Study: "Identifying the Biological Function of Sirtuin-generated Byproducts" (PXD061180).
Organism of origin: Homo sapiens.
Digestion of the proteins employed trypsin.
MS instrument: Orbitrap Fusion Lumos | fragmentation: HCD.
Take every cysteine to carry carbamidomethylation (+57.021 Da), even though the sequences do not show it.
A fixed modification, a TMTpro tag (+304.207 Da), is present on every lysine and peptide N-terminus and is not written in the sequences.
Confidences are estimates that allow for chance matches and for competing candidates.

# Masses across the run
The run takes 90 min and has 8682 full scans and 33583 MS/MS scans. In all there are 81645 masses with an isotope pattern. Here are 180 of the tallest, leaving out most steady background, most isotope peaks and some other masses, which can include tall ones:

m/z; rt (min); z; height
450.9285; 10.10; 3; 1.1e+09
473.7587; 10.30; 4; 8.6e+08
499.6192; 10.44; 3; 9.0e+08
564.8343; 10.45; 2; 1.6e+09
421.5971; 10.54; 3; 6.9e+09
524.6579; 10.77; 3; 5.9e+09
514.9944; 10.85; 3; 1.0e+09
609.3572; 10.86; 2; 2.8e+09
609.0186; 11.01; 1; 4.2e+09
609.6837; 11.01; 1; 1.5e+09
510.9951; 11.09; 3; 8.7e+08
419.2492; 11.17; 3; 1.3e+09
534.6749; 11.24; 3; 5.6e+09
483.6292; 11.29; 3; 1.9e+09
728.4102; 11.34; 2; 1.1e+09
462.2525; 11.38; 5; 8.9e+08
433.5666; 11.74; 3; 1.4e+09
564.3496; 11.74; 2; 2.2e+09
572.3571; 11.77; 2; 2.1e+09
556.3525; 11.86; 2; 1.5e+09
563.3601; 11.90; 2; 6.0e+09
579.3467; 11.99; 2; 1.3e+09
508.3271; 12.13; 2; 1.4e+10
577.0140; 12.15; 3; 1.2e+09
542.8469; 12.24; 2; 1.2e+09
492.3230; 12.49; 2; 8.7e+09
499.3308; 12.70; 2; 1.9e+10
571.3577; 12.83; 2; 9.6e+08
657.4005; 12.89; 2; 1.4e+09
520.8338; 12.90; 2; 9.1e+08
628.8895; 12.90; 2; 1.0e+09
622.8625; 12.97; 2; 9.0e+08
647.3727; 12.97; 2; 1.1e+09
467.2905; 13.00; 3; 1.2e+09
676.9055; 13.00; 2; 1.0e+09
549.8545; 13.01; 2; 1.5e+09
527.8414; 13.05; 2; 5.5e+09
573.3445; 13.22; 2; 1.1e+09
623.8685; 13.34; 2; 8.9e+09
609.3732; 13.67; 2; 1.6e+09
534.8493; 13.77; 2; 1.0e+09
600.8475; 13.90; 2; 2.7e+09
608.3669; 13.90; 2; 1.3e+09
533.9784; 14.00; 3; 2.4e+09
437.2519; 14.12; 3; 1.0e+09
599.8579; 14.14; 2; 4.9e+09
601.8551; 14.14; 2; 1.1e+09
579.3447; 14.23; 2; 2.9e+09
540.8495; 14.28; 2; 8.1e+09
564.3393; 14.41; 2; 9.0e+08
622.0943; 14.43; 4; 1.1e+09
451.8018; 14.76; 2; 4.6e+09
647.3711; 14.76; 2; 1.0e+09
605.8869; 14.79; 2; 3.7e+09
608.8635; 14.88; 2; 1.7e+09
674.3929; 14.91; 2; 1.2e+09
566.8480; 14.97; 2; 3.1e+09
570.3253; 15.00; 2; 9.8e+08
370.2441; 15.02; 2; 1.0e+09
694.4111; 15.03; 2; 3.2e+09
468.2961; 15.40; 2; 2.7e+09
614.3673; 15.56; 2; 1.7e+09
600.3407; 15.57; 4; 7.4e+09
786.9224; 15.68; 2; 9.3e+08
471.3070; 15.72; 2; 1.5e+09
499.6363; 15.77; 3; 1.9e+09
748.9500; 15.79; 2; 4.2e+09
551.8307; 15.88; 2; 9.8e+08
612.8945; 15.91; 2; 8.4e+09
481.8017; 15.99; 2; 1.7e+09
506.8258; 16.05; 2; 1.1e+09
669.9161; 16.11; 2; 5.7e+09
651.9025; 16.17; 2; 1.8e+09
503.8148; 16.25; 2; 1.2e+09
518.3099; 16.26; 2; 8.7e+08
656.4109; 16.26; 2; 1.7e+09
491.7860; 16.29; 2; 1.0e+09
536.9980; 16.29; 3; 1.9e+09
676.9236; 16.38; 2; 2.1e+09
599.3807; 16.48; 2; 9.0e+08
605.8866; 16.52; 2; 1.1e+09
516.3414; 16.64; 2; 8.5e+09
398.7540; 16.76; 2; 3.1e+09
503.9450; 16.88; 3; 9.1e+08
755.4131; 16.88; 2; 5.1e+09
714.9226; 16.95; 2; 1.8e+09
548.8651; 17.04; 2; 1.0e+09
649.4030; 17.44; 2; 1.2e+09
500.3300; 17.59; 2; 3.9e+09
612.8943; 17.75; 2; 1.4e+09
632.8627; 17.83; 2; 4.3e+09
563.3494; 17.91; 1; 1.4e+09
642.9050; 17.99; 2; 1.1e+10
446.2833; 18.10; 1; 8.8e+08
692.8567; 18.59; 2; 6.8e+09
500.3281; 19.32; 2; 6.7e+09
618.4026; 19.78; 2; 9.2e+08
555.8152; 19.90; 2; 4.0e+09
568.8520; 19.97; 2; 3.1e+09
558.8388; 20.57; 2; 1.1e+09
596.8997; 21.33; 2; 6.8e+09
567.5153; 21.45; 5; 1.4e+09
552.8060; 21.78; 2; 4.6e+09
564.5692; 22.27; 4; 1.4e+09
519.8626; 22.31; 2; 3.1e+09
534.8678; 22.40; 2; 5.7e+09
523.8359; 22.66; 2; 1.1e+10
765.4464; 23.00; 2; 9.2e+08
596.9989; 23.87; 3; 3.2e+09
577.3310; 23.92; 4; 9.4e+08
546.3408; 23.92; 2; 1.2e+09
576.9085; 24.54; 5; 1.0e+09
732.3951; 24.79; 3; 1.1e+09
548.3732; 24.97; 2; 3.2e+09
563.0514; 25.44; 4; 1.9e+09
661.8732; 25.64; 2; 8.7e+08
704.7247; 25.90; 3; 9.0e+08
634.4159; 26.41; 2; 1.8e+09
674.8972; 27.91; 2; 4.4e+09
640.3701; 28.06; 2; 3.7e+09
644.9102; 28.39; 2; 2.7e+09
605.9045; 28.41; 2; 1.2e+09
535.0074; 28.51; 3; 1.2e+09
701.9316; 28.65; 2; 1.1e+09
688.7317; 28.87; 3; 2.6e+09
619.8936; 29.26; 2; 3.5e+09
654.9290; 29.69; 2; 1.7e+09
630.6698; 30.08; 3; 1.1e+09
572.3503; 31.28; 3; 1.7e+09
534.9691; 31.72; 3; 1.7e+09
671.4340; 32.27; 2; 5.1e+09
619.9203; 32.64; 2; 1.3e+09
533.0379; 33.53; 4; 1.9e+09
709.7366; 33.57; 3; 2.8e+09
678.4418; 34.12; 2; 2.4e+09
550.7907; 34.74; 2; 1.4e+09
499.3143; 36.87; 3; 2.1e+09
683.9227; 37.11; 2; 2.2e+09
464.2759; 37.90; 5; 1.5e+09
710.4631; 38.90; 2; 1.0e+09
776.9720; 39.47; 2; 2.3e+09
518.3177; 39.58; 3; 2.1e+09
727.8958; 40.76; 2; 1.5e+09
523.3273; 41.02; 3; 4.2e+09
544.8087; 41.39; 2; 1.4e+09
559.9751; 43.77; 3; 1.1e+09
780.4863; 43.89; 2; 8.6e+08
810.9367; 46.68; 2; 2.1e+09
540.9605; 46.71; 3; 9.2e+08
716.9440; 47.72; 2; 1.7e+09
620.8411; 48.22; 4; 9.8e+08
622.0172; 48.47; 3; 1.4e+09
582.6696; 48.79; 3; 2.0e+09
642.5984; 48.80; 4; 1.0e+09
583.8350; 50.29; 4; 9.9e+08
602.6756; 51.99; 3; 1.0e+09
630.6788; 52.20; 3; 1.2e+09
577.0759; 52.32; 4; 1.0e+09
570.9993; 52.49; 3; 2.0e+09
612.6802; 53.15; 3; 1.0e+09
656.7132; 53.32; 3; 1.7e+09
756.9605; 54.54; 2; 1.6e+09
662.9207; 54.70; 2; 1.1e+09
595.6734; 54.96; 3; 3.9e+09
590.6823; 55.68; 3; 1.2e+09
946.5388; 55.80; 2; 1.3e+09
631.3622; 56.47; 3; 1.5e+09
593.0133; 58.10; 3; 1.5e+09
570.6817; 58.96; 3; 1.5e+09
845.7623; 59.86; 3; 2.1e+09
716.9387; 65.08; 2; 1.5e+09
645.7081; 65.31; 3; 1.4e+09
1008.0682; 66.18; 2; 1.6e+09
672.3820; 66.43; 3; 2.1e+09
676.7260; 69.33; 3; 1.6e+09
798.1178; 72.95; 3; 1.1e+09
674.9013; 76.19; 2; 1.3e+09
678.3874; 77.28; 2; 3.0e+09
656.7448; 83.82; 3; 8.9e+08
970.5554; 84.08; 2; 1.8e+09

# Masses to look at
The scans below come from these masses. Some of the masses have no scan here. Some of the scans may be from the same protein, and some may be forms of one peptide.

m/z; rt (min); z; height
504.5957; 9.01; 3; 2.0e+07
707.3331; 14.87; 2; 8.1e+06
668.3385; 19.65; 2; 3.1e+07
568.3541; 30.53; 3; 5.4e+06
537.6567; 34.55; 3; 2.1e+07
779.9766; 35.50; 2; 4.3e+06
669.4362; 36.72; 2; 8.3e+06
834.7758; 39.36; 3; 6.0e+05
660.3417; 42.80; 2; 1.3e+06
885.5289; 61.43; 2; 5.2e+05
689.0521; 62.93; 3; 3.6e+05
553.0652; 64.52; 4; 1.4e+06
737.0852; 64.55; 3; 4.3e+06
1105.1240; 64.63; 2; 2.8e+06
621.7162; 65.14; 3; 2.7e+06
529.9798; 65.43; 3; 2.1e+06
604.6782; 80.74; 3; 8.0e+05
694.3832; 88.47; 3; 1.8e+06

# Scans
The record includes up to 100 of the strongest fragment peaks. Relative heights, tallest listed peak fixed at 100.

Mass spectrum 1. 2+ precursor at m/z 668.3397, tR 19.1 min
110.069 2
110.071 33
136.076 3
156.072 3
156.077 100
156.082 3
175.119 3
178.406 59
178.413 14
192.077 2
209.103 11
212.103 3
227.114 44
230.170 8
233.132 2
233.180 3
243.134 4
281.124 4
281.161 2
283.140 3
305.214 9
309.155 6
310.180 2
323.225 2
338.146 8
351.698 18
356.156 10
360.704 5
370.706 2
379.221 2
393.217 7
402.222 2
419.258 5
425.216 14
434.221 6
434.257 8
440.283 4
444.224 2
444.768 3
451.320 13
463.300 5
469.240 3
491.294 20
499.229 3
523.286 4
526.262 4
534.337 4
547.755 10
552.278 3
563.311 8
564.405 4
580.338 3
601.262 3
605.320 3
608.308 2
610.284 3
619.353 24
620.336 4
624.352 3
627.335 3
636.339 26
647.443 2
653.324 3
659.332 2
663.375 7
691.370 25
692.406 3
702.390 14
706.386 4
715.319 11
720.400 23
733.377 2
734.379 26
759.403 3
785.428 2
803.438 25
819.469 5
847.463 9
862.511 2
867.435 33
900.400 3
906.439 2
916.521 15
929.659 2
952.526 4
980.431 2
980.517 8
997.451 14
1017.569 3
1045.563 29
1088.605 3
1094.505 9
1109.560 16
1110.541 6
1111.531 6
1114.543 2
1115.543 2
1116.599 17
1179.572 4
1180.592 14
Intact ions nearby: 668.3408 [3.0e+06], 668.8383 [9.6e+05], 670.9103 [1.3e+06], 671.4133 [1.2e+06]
Best match: WQTM[Oxidation]IEAH - 99%
Marked peaks: 110.071 immonium H, 156.077 y1, 209.103 y2-H2O, 227.114 y2, 305.214 intact tag, 338.146 y3-H2O, 356.156 y3, 463.300 a1, 469.240 y4, 491.294 b1, 552.278 y5-CH4SO, 619.353 b2, 636.339 precursor-CH4SO++, 653.324 y6-CH4SO, 659.332 precursor-H2O++, 692.406 a3, 702.390 b3-H2O, 720.400 b3, 803.438 b4-CH4SO, 867.435 b4, 916.521 b5-CH4SO, 952.526 a5, 980.517 b5, 1045.563 b6-CH4SO, 1109.560 b6, 1116.599 b7-CH4SO, 1180.592 b7

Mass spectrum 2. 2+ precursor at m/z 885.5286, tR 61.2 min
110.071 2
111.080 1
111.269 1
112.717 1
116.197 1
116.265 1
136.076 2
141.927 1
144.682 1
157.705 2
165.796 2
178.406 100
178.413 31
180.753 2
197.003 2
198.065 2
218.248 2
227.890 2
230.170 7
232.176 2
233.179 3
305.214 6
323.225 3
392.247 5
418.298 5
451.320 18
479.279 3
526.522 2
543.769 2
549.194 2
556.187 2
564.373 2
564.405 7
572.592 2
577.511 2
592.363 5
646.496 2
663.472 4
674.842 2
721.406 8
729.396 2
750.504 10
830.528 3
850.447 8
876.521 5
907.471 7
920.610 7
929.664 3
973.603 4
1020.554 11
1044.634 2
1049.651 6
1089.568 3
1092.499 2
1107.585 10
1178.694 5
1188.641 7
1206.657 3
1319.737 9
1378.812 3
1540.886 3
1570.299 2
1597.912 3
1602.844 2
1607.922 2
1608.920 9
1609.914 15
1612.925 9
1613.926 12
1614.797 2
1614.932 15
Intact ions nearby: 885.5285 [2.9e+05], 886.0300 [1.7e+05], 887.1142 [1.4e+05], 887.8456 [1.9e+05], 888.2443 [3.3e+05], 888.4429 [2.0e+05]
Best match: SSLEEGISVLK - 99%
Marked peaks: 305.214 intact tag, 392.247 b1, 451.320 y1, 479.279 b2, 564.373 a3, 564.405 y2, 592.363 b3, 663.472 y3, 721.406 b4, 750.504 y4, 850.447 b5, 876.521 precursor-H2O++, 907.471 b6, 920.610 y6, 1020.554 b7, 1049.651 y7, 1089.568 b8-H2O, 1107.585 b8, 1178.694 y8, 1188.641 b9-H2O, 1206.657 b9, 1319.737 b10, 1378.812 y10

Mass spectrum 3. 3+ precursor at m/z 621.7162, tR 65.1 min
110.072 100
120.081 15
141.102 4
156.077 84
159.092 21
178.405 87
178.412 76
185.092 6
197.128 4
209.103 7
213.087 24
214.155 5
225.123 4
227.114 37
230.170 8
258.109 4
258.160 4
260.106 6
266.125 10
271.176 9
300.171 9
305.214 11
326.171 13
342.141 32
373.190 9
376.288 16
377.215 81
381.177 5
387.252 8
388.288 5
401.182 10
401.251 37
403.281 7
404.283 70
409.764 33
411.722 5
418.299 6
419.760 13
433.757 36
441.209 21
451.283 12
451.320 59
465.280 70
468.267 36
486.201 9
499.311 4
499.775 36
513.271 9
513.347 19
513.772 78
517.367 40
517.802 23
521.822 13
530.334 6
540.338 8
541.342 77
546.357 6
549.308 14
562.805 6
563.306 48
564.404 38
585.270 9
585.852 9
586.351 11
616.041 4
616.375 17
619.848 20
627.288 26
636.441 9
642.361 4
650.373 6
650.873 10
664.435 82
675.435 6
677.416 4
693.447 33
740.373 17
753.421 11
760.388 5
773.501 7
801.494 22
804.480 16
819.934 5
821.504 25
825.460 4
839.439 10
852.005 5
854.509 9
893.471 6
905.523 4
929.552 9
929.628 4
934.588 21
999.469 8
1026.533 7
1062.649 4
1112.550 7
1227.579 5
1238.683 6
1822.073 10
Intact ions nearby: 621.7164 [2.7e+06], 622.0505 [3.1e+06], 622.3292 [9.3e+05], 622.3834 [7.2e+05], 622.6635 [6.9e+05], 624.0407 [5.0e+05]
Best match: VLFHQLQEIK - 99%
Marked peaks: 110.072 immonium H, 120.081 immonium F, 305.214 intact tag, 376.288 a1, 401.251 b4++, 404.283 b1, 451.320 y1, 465.280 b5++, 517.367 b2, 521.822 b6++, 564.404 y2, 585.852 b7++, 586.351 b7++ M+1, 616.041 precursor-NH3+++, 636.441 a3, 650.373 b8++, 664.435 b3, 675.435 y3-H2O, 693.447 y3, 773.501 a4, 801.494 b4, 804.480 y4-NH3, 821.504 y4, 929.552 b5, 934.588 y5, 1062.649 y6

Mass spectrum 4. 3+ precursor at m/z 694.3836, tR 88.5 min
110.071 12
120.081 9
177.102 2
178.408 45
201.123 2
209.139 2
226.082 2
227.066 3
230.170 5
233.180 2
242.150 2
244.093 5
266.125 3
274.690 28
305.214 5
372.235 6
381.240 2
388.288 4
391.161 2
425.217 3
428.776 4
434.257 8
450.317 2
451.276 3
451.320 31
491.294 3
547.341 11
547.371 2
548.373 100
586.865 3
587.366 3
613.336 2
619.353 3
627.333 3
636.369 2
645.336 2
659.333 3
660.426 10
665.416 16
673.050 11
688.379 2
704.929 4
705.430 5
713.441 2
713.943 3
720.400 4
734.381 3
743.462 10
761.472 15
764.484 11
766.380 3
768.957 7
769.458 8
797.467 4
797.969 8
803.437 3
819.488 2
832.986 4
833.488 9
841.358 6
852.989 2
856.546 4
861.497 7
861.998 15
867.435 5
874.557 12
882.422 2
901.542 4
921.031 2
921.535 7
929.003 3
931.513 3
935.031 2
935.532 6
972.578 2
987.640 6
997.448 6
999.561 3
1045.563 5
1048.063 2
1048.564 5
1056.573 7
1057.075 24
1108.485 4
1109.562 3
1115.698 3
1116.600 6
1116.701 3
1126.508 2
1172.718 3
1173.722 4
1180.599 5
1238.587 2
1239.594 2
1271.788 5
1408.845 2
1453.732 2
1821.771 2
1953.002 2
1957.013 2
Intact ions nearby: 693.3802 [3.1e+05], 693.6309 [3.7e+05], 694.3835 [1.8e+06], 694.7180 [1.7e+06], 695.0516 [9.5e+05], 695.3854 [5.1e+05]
Relative to scan 1, this peptide measures about 745.46 Da heavier. The peaks in common include scan 1's b1, b2, b3, b4, b6 and b7. Shifted by that mass: that scan's y1 to 901.542 (y5 here), y2 to 972.578 (y6 here).
Best match: WQTM[Oxidation]IEAHVDVK - 99%
Marked peaks: 110.071 immonium H, 305.214 intact tag, 451.276 y5++, 451.320 y1, 491.294 b1, 619.353 b2, 659.333 b8++, 665.416 y3, 673.050 precursor-CH4SO+++, 688.379 precursor-H2O+++, 720.400 b3, 764.484 y4, 766.380 b10++, 803.437 b4-CH4SO, 867.435 b4, 901.542 y5, 972.578 y6, 1045.563 b6-CH4SO, 1109.562 b6, 1116.600 b7-CH4SO, 1180.599 b7

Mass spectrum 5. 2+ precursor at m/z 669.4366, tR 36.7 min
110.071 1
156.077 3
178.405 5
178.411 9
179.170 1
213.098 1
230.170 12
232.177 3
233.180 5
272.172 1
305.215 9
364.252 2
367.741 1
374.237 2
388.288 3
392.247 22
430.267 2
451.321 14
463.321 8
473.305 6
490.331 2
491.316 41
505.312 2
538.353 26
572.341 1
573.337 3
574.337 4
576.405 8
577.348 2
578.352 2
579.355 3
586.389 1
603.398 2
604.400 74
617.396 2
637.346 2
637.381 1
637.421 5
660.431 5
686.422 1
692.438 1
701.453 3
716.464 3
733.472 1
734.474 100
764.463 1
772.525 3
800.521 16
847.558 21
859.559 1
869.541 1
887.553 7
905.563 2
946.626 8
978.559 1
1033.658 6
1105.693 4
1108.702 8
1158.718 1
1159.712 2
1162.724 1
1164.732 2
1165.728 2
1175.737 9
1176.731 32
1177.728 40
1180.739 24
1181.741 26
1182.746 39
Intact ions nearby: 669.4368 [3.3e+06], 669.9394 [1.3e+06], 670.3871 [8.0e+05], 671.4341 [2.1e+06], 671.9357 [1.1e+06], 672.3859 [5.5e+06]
Best match: SVLPVSK - 98%
Marked peaks: 305.215 intact tag, 364.252 a1, 367.741 y4++, 392.247 b1, 451.321 y1, 463.321 a2, 473.305 b2-H2O, 491.316 b2, 538.353 y2, 576.405 a3, 586.389 b3-H2O, 604.400 b3, 637.421 y3, 660.431 precursor-H2O++, 701.453 b4, 716.464 y4-H2O, 734.474 y4, 772.525 a5, 800.521 b5, 847.558 y5, 859.559 a6, 869.541 b6-H2O, 887.553 b6, 946.626 y6

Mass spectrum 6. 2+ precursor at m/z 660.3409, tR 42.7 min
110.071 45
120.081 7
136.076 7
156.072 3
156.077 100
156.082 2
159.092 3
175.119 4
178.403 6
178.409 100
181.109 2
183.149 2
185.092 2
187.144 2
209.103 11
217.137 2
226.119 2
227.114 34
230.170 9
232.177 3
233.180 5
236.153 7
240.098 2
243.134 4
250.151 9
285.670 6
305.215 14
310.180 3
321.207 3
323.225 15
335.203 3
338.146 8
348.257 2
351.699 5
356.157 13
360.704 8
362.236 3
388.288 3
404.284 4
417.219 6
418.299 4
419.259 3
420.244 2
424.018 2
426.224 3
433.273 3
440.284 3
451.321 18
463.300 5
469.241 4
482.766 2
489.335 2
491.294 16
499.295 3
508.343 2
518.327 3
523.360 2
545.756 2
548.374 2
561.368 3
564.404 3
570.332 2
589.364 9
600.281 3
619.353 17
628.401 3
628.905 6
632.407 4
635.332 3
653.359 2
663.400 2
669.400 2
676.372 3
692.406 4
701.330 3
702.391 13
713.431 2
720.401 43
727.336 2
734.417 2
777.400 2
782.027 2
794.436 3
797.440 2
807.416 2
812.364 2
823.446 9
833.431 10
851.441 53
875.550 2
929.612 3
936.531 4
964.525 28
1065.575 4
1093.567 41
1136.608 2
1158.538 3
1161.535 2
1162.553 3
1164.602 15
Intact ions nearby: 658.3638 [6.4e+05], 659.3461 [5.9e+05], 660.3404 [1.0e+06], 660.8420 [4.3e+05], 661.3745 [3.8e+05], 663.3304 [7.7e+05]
Compared with scan 1, the neutral mass is about 16.00 Da lighter. Shared peaks include scan 1's b1, b2, b3, y1, y2, y3 and y4. Shifted by that mass: scan 1's b4 to 851.441, b5 to 964.525, b6 to 1093.567, b7 to 1164.602.
Best match: WQTMIEAH - 99%
Marked peaks: 110.071 immonium H, 156.077 y1, 159.092 immonium W, 209.103 y2-H2O, 226.119 y4-H2O++, 227.114 y2, 243.134 IE internal, 305.215 intact tag, 338.146 y3-H2O, 356.157 y3, 463.300 a1, 469.241 y4, 491.294 b1, 600.281 y5, 619.353 b2, 692.406 a3, 701.330 y6, 702.391 b3-H2O, 720.401 b3, 812.364 y7-NH3, 823.446 a4, 833.431 b4-H2O, 851.441 b4, 936.531 a5, 964.525 b5, 1065.575 a6, 1093.567 b6, 1136.608 a7, 1164.602 b7

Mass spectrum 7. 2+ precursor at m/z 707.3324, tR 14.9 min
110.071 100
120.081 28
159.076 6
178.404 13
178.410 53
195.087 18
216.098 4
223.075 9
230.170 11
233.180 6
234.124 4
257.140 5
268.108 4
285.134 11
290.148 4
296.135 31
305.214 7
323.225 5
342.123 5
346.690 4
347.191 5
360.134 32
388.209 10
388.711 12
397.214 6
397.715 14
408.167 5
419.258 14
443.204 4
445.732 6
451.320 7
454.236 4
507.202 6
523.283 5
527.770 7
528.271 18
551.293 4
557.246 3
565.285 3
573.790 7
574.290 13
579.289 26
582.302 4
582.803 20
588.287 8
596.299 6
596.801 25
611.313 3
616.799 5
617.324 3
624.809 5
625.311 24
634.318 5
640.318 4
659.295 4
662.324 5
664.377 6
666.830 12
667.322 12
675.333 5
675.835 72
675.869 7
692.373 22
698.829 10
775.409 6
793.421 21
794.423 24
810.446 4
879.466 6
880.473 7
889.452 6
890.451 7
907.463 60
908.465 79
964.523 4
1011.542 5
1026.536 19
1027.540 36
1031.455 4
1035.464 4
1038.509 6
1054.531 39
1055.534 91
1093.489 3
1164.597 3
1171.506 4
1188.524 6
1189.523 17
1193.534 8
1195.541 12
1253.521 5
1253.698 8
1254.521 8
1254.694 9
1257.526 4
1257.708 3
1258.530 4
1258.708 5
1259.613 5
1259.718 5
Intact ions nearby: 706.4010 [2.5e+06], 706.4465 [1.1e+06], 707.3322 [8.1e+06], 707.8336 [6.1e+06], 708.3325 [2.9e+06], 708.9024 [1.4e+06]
Best match: NCLTNFHGM[Oxidation] - 99%
Marked peaks: 110.071 immonium H, 120.081 immonium F, 159.076 y2-CH4SO, 223.075 y2, 296.135 y3-CH4SO, 305.214 intact tag, 342.123 y3-H2O, 360.134 y3, 419.258 b1, 443.204 y4-CH4SO, 507.202 y4, 551.293 a2, 557.246 y5-CH4SO, 579.289 b2, 596.299 b7++, 624.809 b8++, 664.377 a3, 675.333 precursor-CH4SO++, 692.373 b3, 775.409 b4-H2O, 793.421 b4, 879.466 a5, 889.452 b5-H2O, 907.463 b5, 1026.536 a6, 1054.531 b6

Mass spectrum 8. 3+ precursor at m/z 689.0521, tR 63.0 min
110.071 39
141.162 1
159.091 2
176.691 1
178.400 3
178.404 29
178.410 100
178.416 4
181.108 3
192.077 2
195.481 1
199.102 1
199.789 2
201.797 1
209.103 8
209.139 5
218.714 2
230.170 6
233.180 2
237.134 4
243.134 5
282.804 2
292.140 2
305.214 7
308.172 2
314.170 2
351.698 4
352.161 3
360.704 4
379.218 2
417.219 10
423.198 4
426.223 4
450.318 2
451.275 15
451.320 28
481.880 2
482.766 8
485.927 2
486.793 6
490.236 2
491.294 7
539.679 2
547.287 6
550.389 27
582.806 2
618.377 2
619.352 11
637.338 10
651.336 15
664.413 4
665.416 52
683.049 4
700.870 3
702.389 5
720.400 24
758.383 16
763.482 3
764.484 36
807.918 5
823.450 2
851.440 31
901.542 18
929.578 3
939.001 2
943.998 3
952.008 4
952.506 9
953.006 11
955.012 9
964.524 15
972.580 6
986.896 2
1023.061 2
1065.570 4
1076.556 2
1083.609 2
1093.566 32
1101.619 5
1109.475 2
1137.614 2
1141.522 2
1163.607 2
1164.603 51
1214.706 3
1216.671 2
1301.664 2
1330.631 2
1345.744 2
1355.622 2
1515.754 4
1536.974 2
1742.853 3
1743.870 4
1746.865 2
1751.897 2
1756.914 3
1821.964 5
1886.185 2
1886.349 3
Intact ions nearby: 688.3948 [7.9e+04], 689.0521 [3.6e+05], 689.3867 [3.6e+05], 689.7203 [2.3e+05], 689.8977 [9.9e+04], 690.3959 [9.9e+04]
Relative to scan 4, the neutral mass is about 15.99 Da lighter. The peaks in common include scan 4's b2, b3, y1, y3, y4, y5, y5++ and y6. Moved by the same mass, divided by the ion's charge: scan 4's b4 to 851.440, b6 to 1093.566, b7 to 1164.603, b8++ to 651.336, b10++ to 758.383.
Best match: WQTMIEAHVDVK - 99%
Marked peaks: 110.071 immonium H, 159.091 immonium W, 181.108 AH-CO internal, 209.103 AH internal, 209.139 HV-CO internal, 237.134 HV internal, 243.134 IE internal, 305.214 intact tag, 308.172 AHV internal, 314.170 IEA internal, 352.161 HVD internal, 423.198 AHVD internal, 451.275 y5++, 451.320 y1, 486.793 y6++, 491.294 b1, 550.389 y2, 619.352 b2, 651.336 b8++, 665.416 y3, 683.049 precursor-H2O+++, 700.870 b9++, 702.389 b3-H2O, 720.400 b3, 758.383 b10++, 764.484 y4, 807.918 b11++, 823.450 a4, 851.440 b4, 901.542 y5, 964.524 b5, 972.580 y6, 1065.570 a6, 1083.609 y7-H2O, 1093.566 b6, 1101.619 y7, 1164.603 b7, 1214.706 y8, 1301.664 b8, 1345.744 y9, 1515.754 b10

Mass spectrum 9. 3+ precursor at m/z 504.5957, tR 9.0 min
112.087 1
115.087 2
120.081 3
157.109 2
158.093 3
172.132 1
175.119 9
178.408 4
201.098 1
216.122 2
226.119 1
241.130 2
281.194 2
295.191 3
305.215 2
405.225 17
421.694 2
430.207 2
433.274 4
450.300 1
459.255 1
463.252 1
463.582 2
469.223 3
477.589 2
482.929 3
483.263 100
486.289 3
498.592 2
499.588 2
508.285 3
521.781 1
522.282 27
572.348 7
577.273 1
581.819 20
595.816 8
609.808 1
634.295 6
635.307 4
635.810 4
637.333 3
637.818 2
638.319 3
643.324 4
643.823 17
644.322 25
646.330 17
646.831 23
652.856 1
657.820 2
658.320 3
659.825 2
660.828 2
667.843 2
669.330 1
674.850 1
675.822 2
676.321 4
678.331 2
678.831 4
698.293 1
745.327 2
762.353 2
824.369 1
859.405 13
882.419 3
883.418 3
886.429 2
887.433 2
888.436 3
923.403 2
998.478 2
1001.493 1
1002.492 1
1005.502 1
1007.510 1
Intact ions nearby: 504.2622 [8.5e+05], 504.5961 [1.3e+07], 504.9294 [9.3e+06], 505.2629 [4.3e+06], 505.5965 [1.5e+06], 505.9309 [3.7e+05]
Best match: QRPQGGDFM[Oxidation]R - 99%
Marked peaks: 112.087 immonium R-NH3, 120.081 immonium F, 157.109 y1-H2O, 158.093 y1-NH3, 175.119 y1, 295.191 b2++, 305.215 intact tag, 405.225 y3-CH4SO, 433.274 b1, 469.223 y3, 483.263 precursor-CH4SO+++, 498.592 precursor-H2O+++, 522.282 b7++, 572.348 b2-NH3, 577.273 y5-CH4SO, 595.816 b8++, 634.295 y6-CH4SO, 669.330 b9++, 698.293 y6, 762.353 y7-CH4SO, 859.405 y8-CH4SO, 923.403 y8

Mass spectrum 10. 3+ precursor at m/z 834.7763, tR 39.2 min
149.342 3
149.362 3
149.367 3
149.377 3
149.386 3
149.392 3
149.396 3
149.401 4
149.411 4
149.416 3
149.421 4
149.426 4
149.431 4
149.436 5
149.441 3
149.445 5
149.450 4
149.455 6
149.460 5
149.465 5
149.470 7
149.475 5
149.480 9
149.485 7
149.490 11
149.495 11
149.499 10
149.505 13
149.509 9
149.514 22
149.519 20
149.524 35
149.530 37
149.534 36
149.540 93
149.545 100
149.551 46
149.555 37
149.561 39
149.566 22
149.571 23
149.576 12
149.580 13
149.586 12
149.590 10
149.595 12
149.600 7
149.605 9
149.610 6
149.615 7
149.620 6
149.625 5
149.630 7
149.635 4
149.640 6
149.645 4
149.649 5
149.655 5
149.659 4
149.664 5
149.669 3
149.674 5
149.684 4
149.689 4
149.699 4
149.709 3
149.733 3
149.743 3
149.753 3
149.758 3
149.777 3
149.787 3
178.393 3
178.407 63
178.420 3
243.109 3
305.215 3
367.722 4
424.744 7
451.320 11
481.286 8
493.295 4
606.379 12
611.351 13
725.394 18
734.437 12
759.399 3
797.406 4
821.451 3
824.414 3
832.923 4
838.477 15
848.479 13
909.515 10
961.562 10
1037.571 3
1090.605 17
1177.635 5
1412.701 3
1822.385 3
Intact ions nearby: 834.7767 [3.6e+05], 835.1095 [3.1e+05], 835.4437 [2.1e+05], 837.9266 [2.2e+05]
Best match: STIQNLESSSNQALNCK - 90%
Marked peaks: 305.215 intact tag, 451.320 y1, 493.295 b2, 606.379 b3, 611.351 y2, 725.394 y3, 734.437 b4, 821.451 y4-NH3, 838.477 y4, 848.479 b5, 909.515 y5, 961.562 b6, 1037.571 y6, 1090.605 b7, 1177.635 b8, 1412.701 y10

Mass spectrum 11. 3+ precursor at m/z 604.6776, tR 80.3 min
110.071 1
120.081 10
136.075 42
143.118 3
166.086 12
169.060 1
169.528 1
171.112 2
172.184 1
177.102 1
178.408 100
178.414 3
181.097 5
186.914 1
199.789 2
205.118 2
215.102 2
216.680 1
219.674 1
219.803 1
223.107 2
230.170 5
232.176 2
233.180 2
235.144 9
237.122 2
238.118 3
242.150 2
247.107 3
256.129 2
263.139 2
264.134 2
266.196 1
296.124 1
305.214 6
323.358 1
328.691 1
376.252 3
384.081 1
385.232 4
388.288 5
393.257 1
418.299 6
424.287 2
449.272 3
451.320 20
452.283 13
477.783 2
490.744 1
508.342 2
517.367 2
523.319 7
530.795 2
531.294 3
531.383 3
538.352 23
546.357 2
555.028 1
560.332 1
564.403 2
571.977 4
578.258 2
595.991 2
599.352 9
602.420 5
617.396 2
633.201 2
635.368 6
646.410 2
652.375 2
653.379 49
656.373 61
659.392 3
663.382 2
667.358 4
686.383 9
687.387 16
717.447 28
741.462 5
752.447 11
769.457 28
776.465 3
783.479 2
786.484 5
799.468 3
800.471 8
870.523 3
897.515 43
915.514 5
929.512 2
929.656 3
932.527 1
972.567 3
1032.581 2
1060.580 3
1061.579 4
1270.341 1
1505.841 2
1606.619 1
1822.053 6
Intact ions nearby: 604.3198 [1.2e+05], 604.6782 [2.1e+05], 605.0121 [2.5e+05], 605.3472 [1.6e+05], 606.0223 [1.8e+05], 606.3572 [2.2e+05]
Best match: FFGLQYVDSK - 99%
Marked peaks: 120.081 immonium F, 136.075 immonium Y, 143.118 GL-CO internal, 171.112 GL internal, 215.102 VD internal, 235.144 YV-CO internal, 242.150 LQ internal, 263.139 YV internal, 305.214 intact tag, 424.287 a1, 451.320 y1, 452.283 b1, 538.352 y2, 599.352 b2, 635.368 y3-H2O, 653.379 y3, 656.373 b3, 741.462 a4, 752.447 y4, 769.457 b4, 897.515 b5, 915.514 y5, 1032.581 a6, 1060.580 b6, 1061.579 b6 M+1

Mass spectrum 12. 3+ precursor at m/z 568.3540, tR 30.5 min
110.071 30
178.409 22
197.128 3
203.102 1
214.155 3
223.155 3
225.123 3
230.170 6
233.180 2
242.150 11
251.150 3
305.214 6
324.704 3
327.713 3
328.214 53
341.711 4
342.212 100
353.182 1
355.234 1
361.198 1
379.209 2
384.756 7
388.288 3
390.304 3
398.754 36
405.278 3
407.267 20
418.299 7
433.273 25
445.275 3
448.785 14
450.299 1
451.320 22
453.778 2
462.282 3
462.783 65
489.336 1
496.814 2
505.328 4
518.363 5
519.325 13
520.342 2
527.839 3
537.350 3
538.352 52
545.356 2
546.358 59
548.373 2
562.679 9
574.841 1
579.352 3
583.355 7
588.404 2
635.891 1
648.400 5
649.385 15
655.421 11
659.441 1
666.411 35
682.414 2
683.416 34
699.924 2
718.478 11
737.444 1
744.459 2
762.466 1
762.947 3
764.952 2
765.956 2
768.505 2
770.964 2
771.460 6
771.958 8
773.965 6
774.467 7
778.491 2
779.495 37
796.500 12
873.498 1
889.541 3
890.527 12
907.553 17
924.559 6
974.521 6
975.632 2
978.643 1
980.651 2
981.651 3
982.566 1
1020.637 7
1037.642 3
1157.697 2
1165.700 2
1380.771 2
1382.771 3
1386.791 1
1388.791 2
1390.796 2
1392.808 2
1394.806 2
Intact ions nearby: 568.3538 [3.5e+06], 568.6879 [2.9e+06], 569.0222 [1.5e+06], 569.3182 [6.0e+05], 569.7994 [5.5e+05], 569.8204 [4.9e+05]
Best match: QLIHQLQSK - 75%
Marked peaks: 110.071 immonium H, 214.155 QL-CO internal, 223.155 IH-CO internal, 242.150 QL internal, 251.150 IH internal, 305.214 intact tag, 324.704 y3-H2O++, 379.209 IHQ internal, 398.754 b4++, 405.278 a1, 433.273 b1, 445.275 y5-H2O++, 451.320 y1, 453.778 b5-H2O++, 462.783 b5++, 518.363 a2, 519.325 b6++, 520.342 y2-H2O, 538.352 y2, 546.358 b2, 562.679 precursor-NH3+++, 574.841 b7-NH3++, 579.352 y7++, 583.355 b7++, 635.891 y8++, 648.400 y3-H2O, 649.385 y3-NH3, 659.441 b3, 666.411 y3, 762.466 y4-NH3, 768.505 a4, 778.491 b4-H2O, 779.495 y4, 796.500 b4, 889.541 y5-H2O, 890.527 y5-NH3, 907.553 y5, 924.559 b5, 1037.642 b6, 1157.697 y7, 1165.700 b7

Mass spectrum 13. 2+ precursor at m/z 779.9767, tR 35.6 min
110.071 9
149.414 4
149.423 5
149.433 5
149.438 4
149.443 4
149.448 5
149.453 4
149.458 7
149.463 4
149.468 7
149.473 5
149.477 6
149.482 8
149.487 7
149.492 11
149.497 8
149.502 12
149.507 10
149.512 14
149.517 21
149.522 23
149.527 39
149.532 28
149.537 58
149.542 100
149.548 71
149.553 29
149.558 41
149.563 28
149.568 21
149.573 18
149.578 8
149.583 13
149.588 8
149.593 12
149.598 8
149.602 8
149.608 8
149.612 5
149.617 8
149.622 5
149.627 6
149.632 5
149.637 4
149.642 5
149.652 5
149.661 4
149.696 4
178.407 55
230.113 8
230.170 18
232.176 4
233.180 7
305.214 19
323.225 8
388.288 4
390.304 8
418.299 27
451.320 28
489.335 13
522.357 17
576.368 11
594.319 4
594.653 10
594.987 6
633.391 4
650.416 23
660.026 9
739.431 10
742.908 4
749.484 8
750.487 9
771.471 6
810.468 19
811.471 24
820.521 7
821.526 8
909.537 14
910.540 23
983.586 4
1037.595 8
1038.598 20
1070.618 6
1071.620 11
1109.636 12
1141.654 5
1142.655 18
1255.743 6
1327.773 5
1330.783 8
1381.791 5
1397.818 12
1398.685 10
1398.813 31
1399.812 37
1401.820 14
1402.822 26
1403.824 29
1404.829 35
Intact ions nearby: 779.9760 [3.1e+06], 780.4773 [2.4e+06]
Best match: LASYAVQAK - 99%
Marked peaks: 305.214 intact tag, 390.304 a1, 418.299 b1, 451.320 y1, 489.335 b2, 522.357 y2, 576.368 b3, 633.391 y3-NH3, 650.416 y3, 739.431 b4, 749.484 y4, 810.468 b5, 820.521 y5, 909.537 b6, 983.586 y6, 1037.595 b7, 1070.618 y7, 1141.654 y8

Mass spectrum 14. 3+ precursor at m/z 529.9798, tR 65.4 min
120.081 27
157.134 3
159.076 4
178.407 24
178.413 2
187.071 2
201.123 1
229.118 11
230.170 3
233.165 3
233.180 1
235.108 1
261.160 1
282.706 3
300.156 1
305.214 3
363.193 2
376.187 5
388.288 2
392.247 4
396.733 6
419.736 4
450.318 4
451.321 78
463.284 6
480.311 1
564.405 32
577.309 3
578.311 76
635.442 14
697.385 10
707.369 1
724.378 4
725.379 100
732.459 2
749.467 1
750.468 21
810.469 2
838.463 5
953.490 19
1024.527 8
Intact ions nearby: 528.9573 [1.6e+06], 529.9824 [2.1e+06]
Best match: SADFIDALK - 99%
Marked peaks: 120.081 immonium F, 159.076 AD-CO internal, 187.071 AD internal, 201.123 ID-CO internal, 229.118 ID internal, 233.165 FI-CO internal, 261.160 FI internal, 282.706 y2++, 300.156 IDA internal, 305.214 intact tag, 376.187 DFI internal, 392.247 b1, 451.321 y1, 463.284 b2, 564.405 y2, 578.311 b3, 635.442 y3, 697.385 a4, 707.369 b4-H2O, 725.379 b4, 732.459 y4-H2O, 750.468 y4, 810.469 a5, 838.463 b5, 953.490 b6, 1024.527 b7

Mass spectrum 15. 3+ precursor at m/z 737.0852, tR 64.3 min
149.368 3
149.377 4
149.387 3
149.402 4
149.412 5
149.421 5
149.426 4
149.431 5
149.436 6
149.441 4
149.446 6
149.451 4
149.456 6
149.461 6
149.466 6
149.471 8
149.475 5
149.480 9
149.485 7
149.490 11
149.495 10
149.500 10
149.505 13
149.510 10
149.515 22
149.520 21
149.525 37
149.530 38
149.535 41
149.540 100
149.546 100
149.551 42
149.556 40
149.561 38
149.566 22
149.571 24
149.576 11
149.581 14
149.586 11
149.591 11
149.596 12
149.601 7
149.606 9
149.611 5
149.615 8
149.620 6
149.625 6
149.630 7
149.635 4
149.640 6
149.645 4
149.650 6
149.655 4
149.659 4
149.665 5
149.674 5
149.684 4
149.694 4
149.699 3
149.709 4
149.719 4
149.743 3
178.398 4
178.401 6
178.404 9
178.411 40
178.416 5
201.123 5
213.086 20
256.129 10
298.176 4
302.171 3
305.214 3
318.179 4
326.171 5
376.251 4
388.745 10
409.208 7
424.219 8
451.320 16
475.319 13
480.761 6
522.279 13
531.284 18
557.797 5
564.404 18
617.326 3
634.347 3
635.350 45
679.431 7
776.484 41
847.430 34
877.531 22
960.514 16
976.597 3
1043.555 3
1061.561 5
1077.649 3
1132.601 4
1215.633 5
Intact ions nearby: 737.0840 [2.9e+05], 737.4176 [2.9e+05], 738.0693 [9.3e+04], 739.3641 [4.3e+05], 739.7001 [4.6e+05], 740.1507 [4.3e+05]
Best match: AVCPDITATVTPDLK - 99%
Marked peaks: 305.214 intact tag, 376.251 b1, 388.745 y4++, 451.320 y1, 475.319 b2, 564.404 y2, 635.350 b3, 679.431 y3, 776.484 y4, 847.430 b5, 877.531 y5, 960.514 b6, 976.597 y6, 1043.555 b7-H2O, 1061.561 b7, 1077.649 y7, 1132.601 b8, 1215.633 b9-H2O

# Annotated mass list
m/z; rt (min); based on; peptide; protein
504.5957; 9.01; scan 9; QRPQGGDFM[Oxidation]R; NPC1
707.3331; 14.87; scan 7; NCLTNFHGM[Oxidation]; RPS3A
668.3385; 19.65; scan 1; WQTM[Oxidation]IEAH; RPS3A
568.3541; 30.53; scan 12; QLIHQLQSK (uncertain); -
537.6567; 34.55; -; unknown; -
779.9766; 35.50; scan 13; LASYAVQAK; RDX (or a close relative)
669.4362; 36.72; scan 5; SVLPVSK; PGM2L1
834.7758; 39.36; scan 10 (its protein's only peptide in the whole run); STIQNLESSSNQALNCK; GCFC2 (rests on one peptide)
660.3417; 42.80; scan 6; WQTMIEAH; RPS3A
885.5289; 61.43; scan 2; SSLEEGISVLK; MTO1
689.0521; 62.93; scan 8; WQTMIEAHVDVK; RPS3A
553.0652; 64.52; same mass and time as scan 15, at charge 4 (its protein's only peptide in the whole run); AVCPDITATVTPDLK; PFAS (rests on one peptide)
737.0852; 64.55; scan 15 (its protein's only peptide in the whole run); AVCPDITATVTPDLK; PFAS (rests on one peptide)
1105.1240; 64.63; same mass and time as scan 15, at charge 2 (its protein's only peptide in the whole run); AVCPDITATVTPDLK; PFAS (rests on one peptide)
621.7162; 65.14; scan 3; VLFHQLQEIK; MTO1
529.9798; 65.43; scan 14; SADFIDALK; NPC1
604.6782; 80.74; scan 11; FFGLQYVDSK; RDX
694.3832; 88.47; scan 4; WQTM[Oxidation]IEAHVDVK; RPS3A

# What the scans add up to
- Scans 1, 4, 6, 7 and 8: 3 peptides of Small ribosomal subunit protein eS1 (RPS3A, P61247). These scans cover residues 95-103 and 117-128 of its 264 residues.
- Scans 2 and 3: 2 peptides of 5-taurinomethyluridine-[tRNA] synthase subunit MTO1, mitochondrial (MTO1, Q9Y2Z2). These scans cover residues 534-544 and 616-625 of its 717 residues.
- Scans 9 and 14: 2 peptides of NPC intracellular cholesterol transporter 1 (NPC1, O15118). These scans cover residues 988-997 and 1048-1056 of its 1278 residues.
- Scans 11 and 13: 2 peptides of Radixin (RDX, P35241). These scans cover residues 44-53 and 125-133 of its 583 residues. 1 of the peptides could also come from a close relative.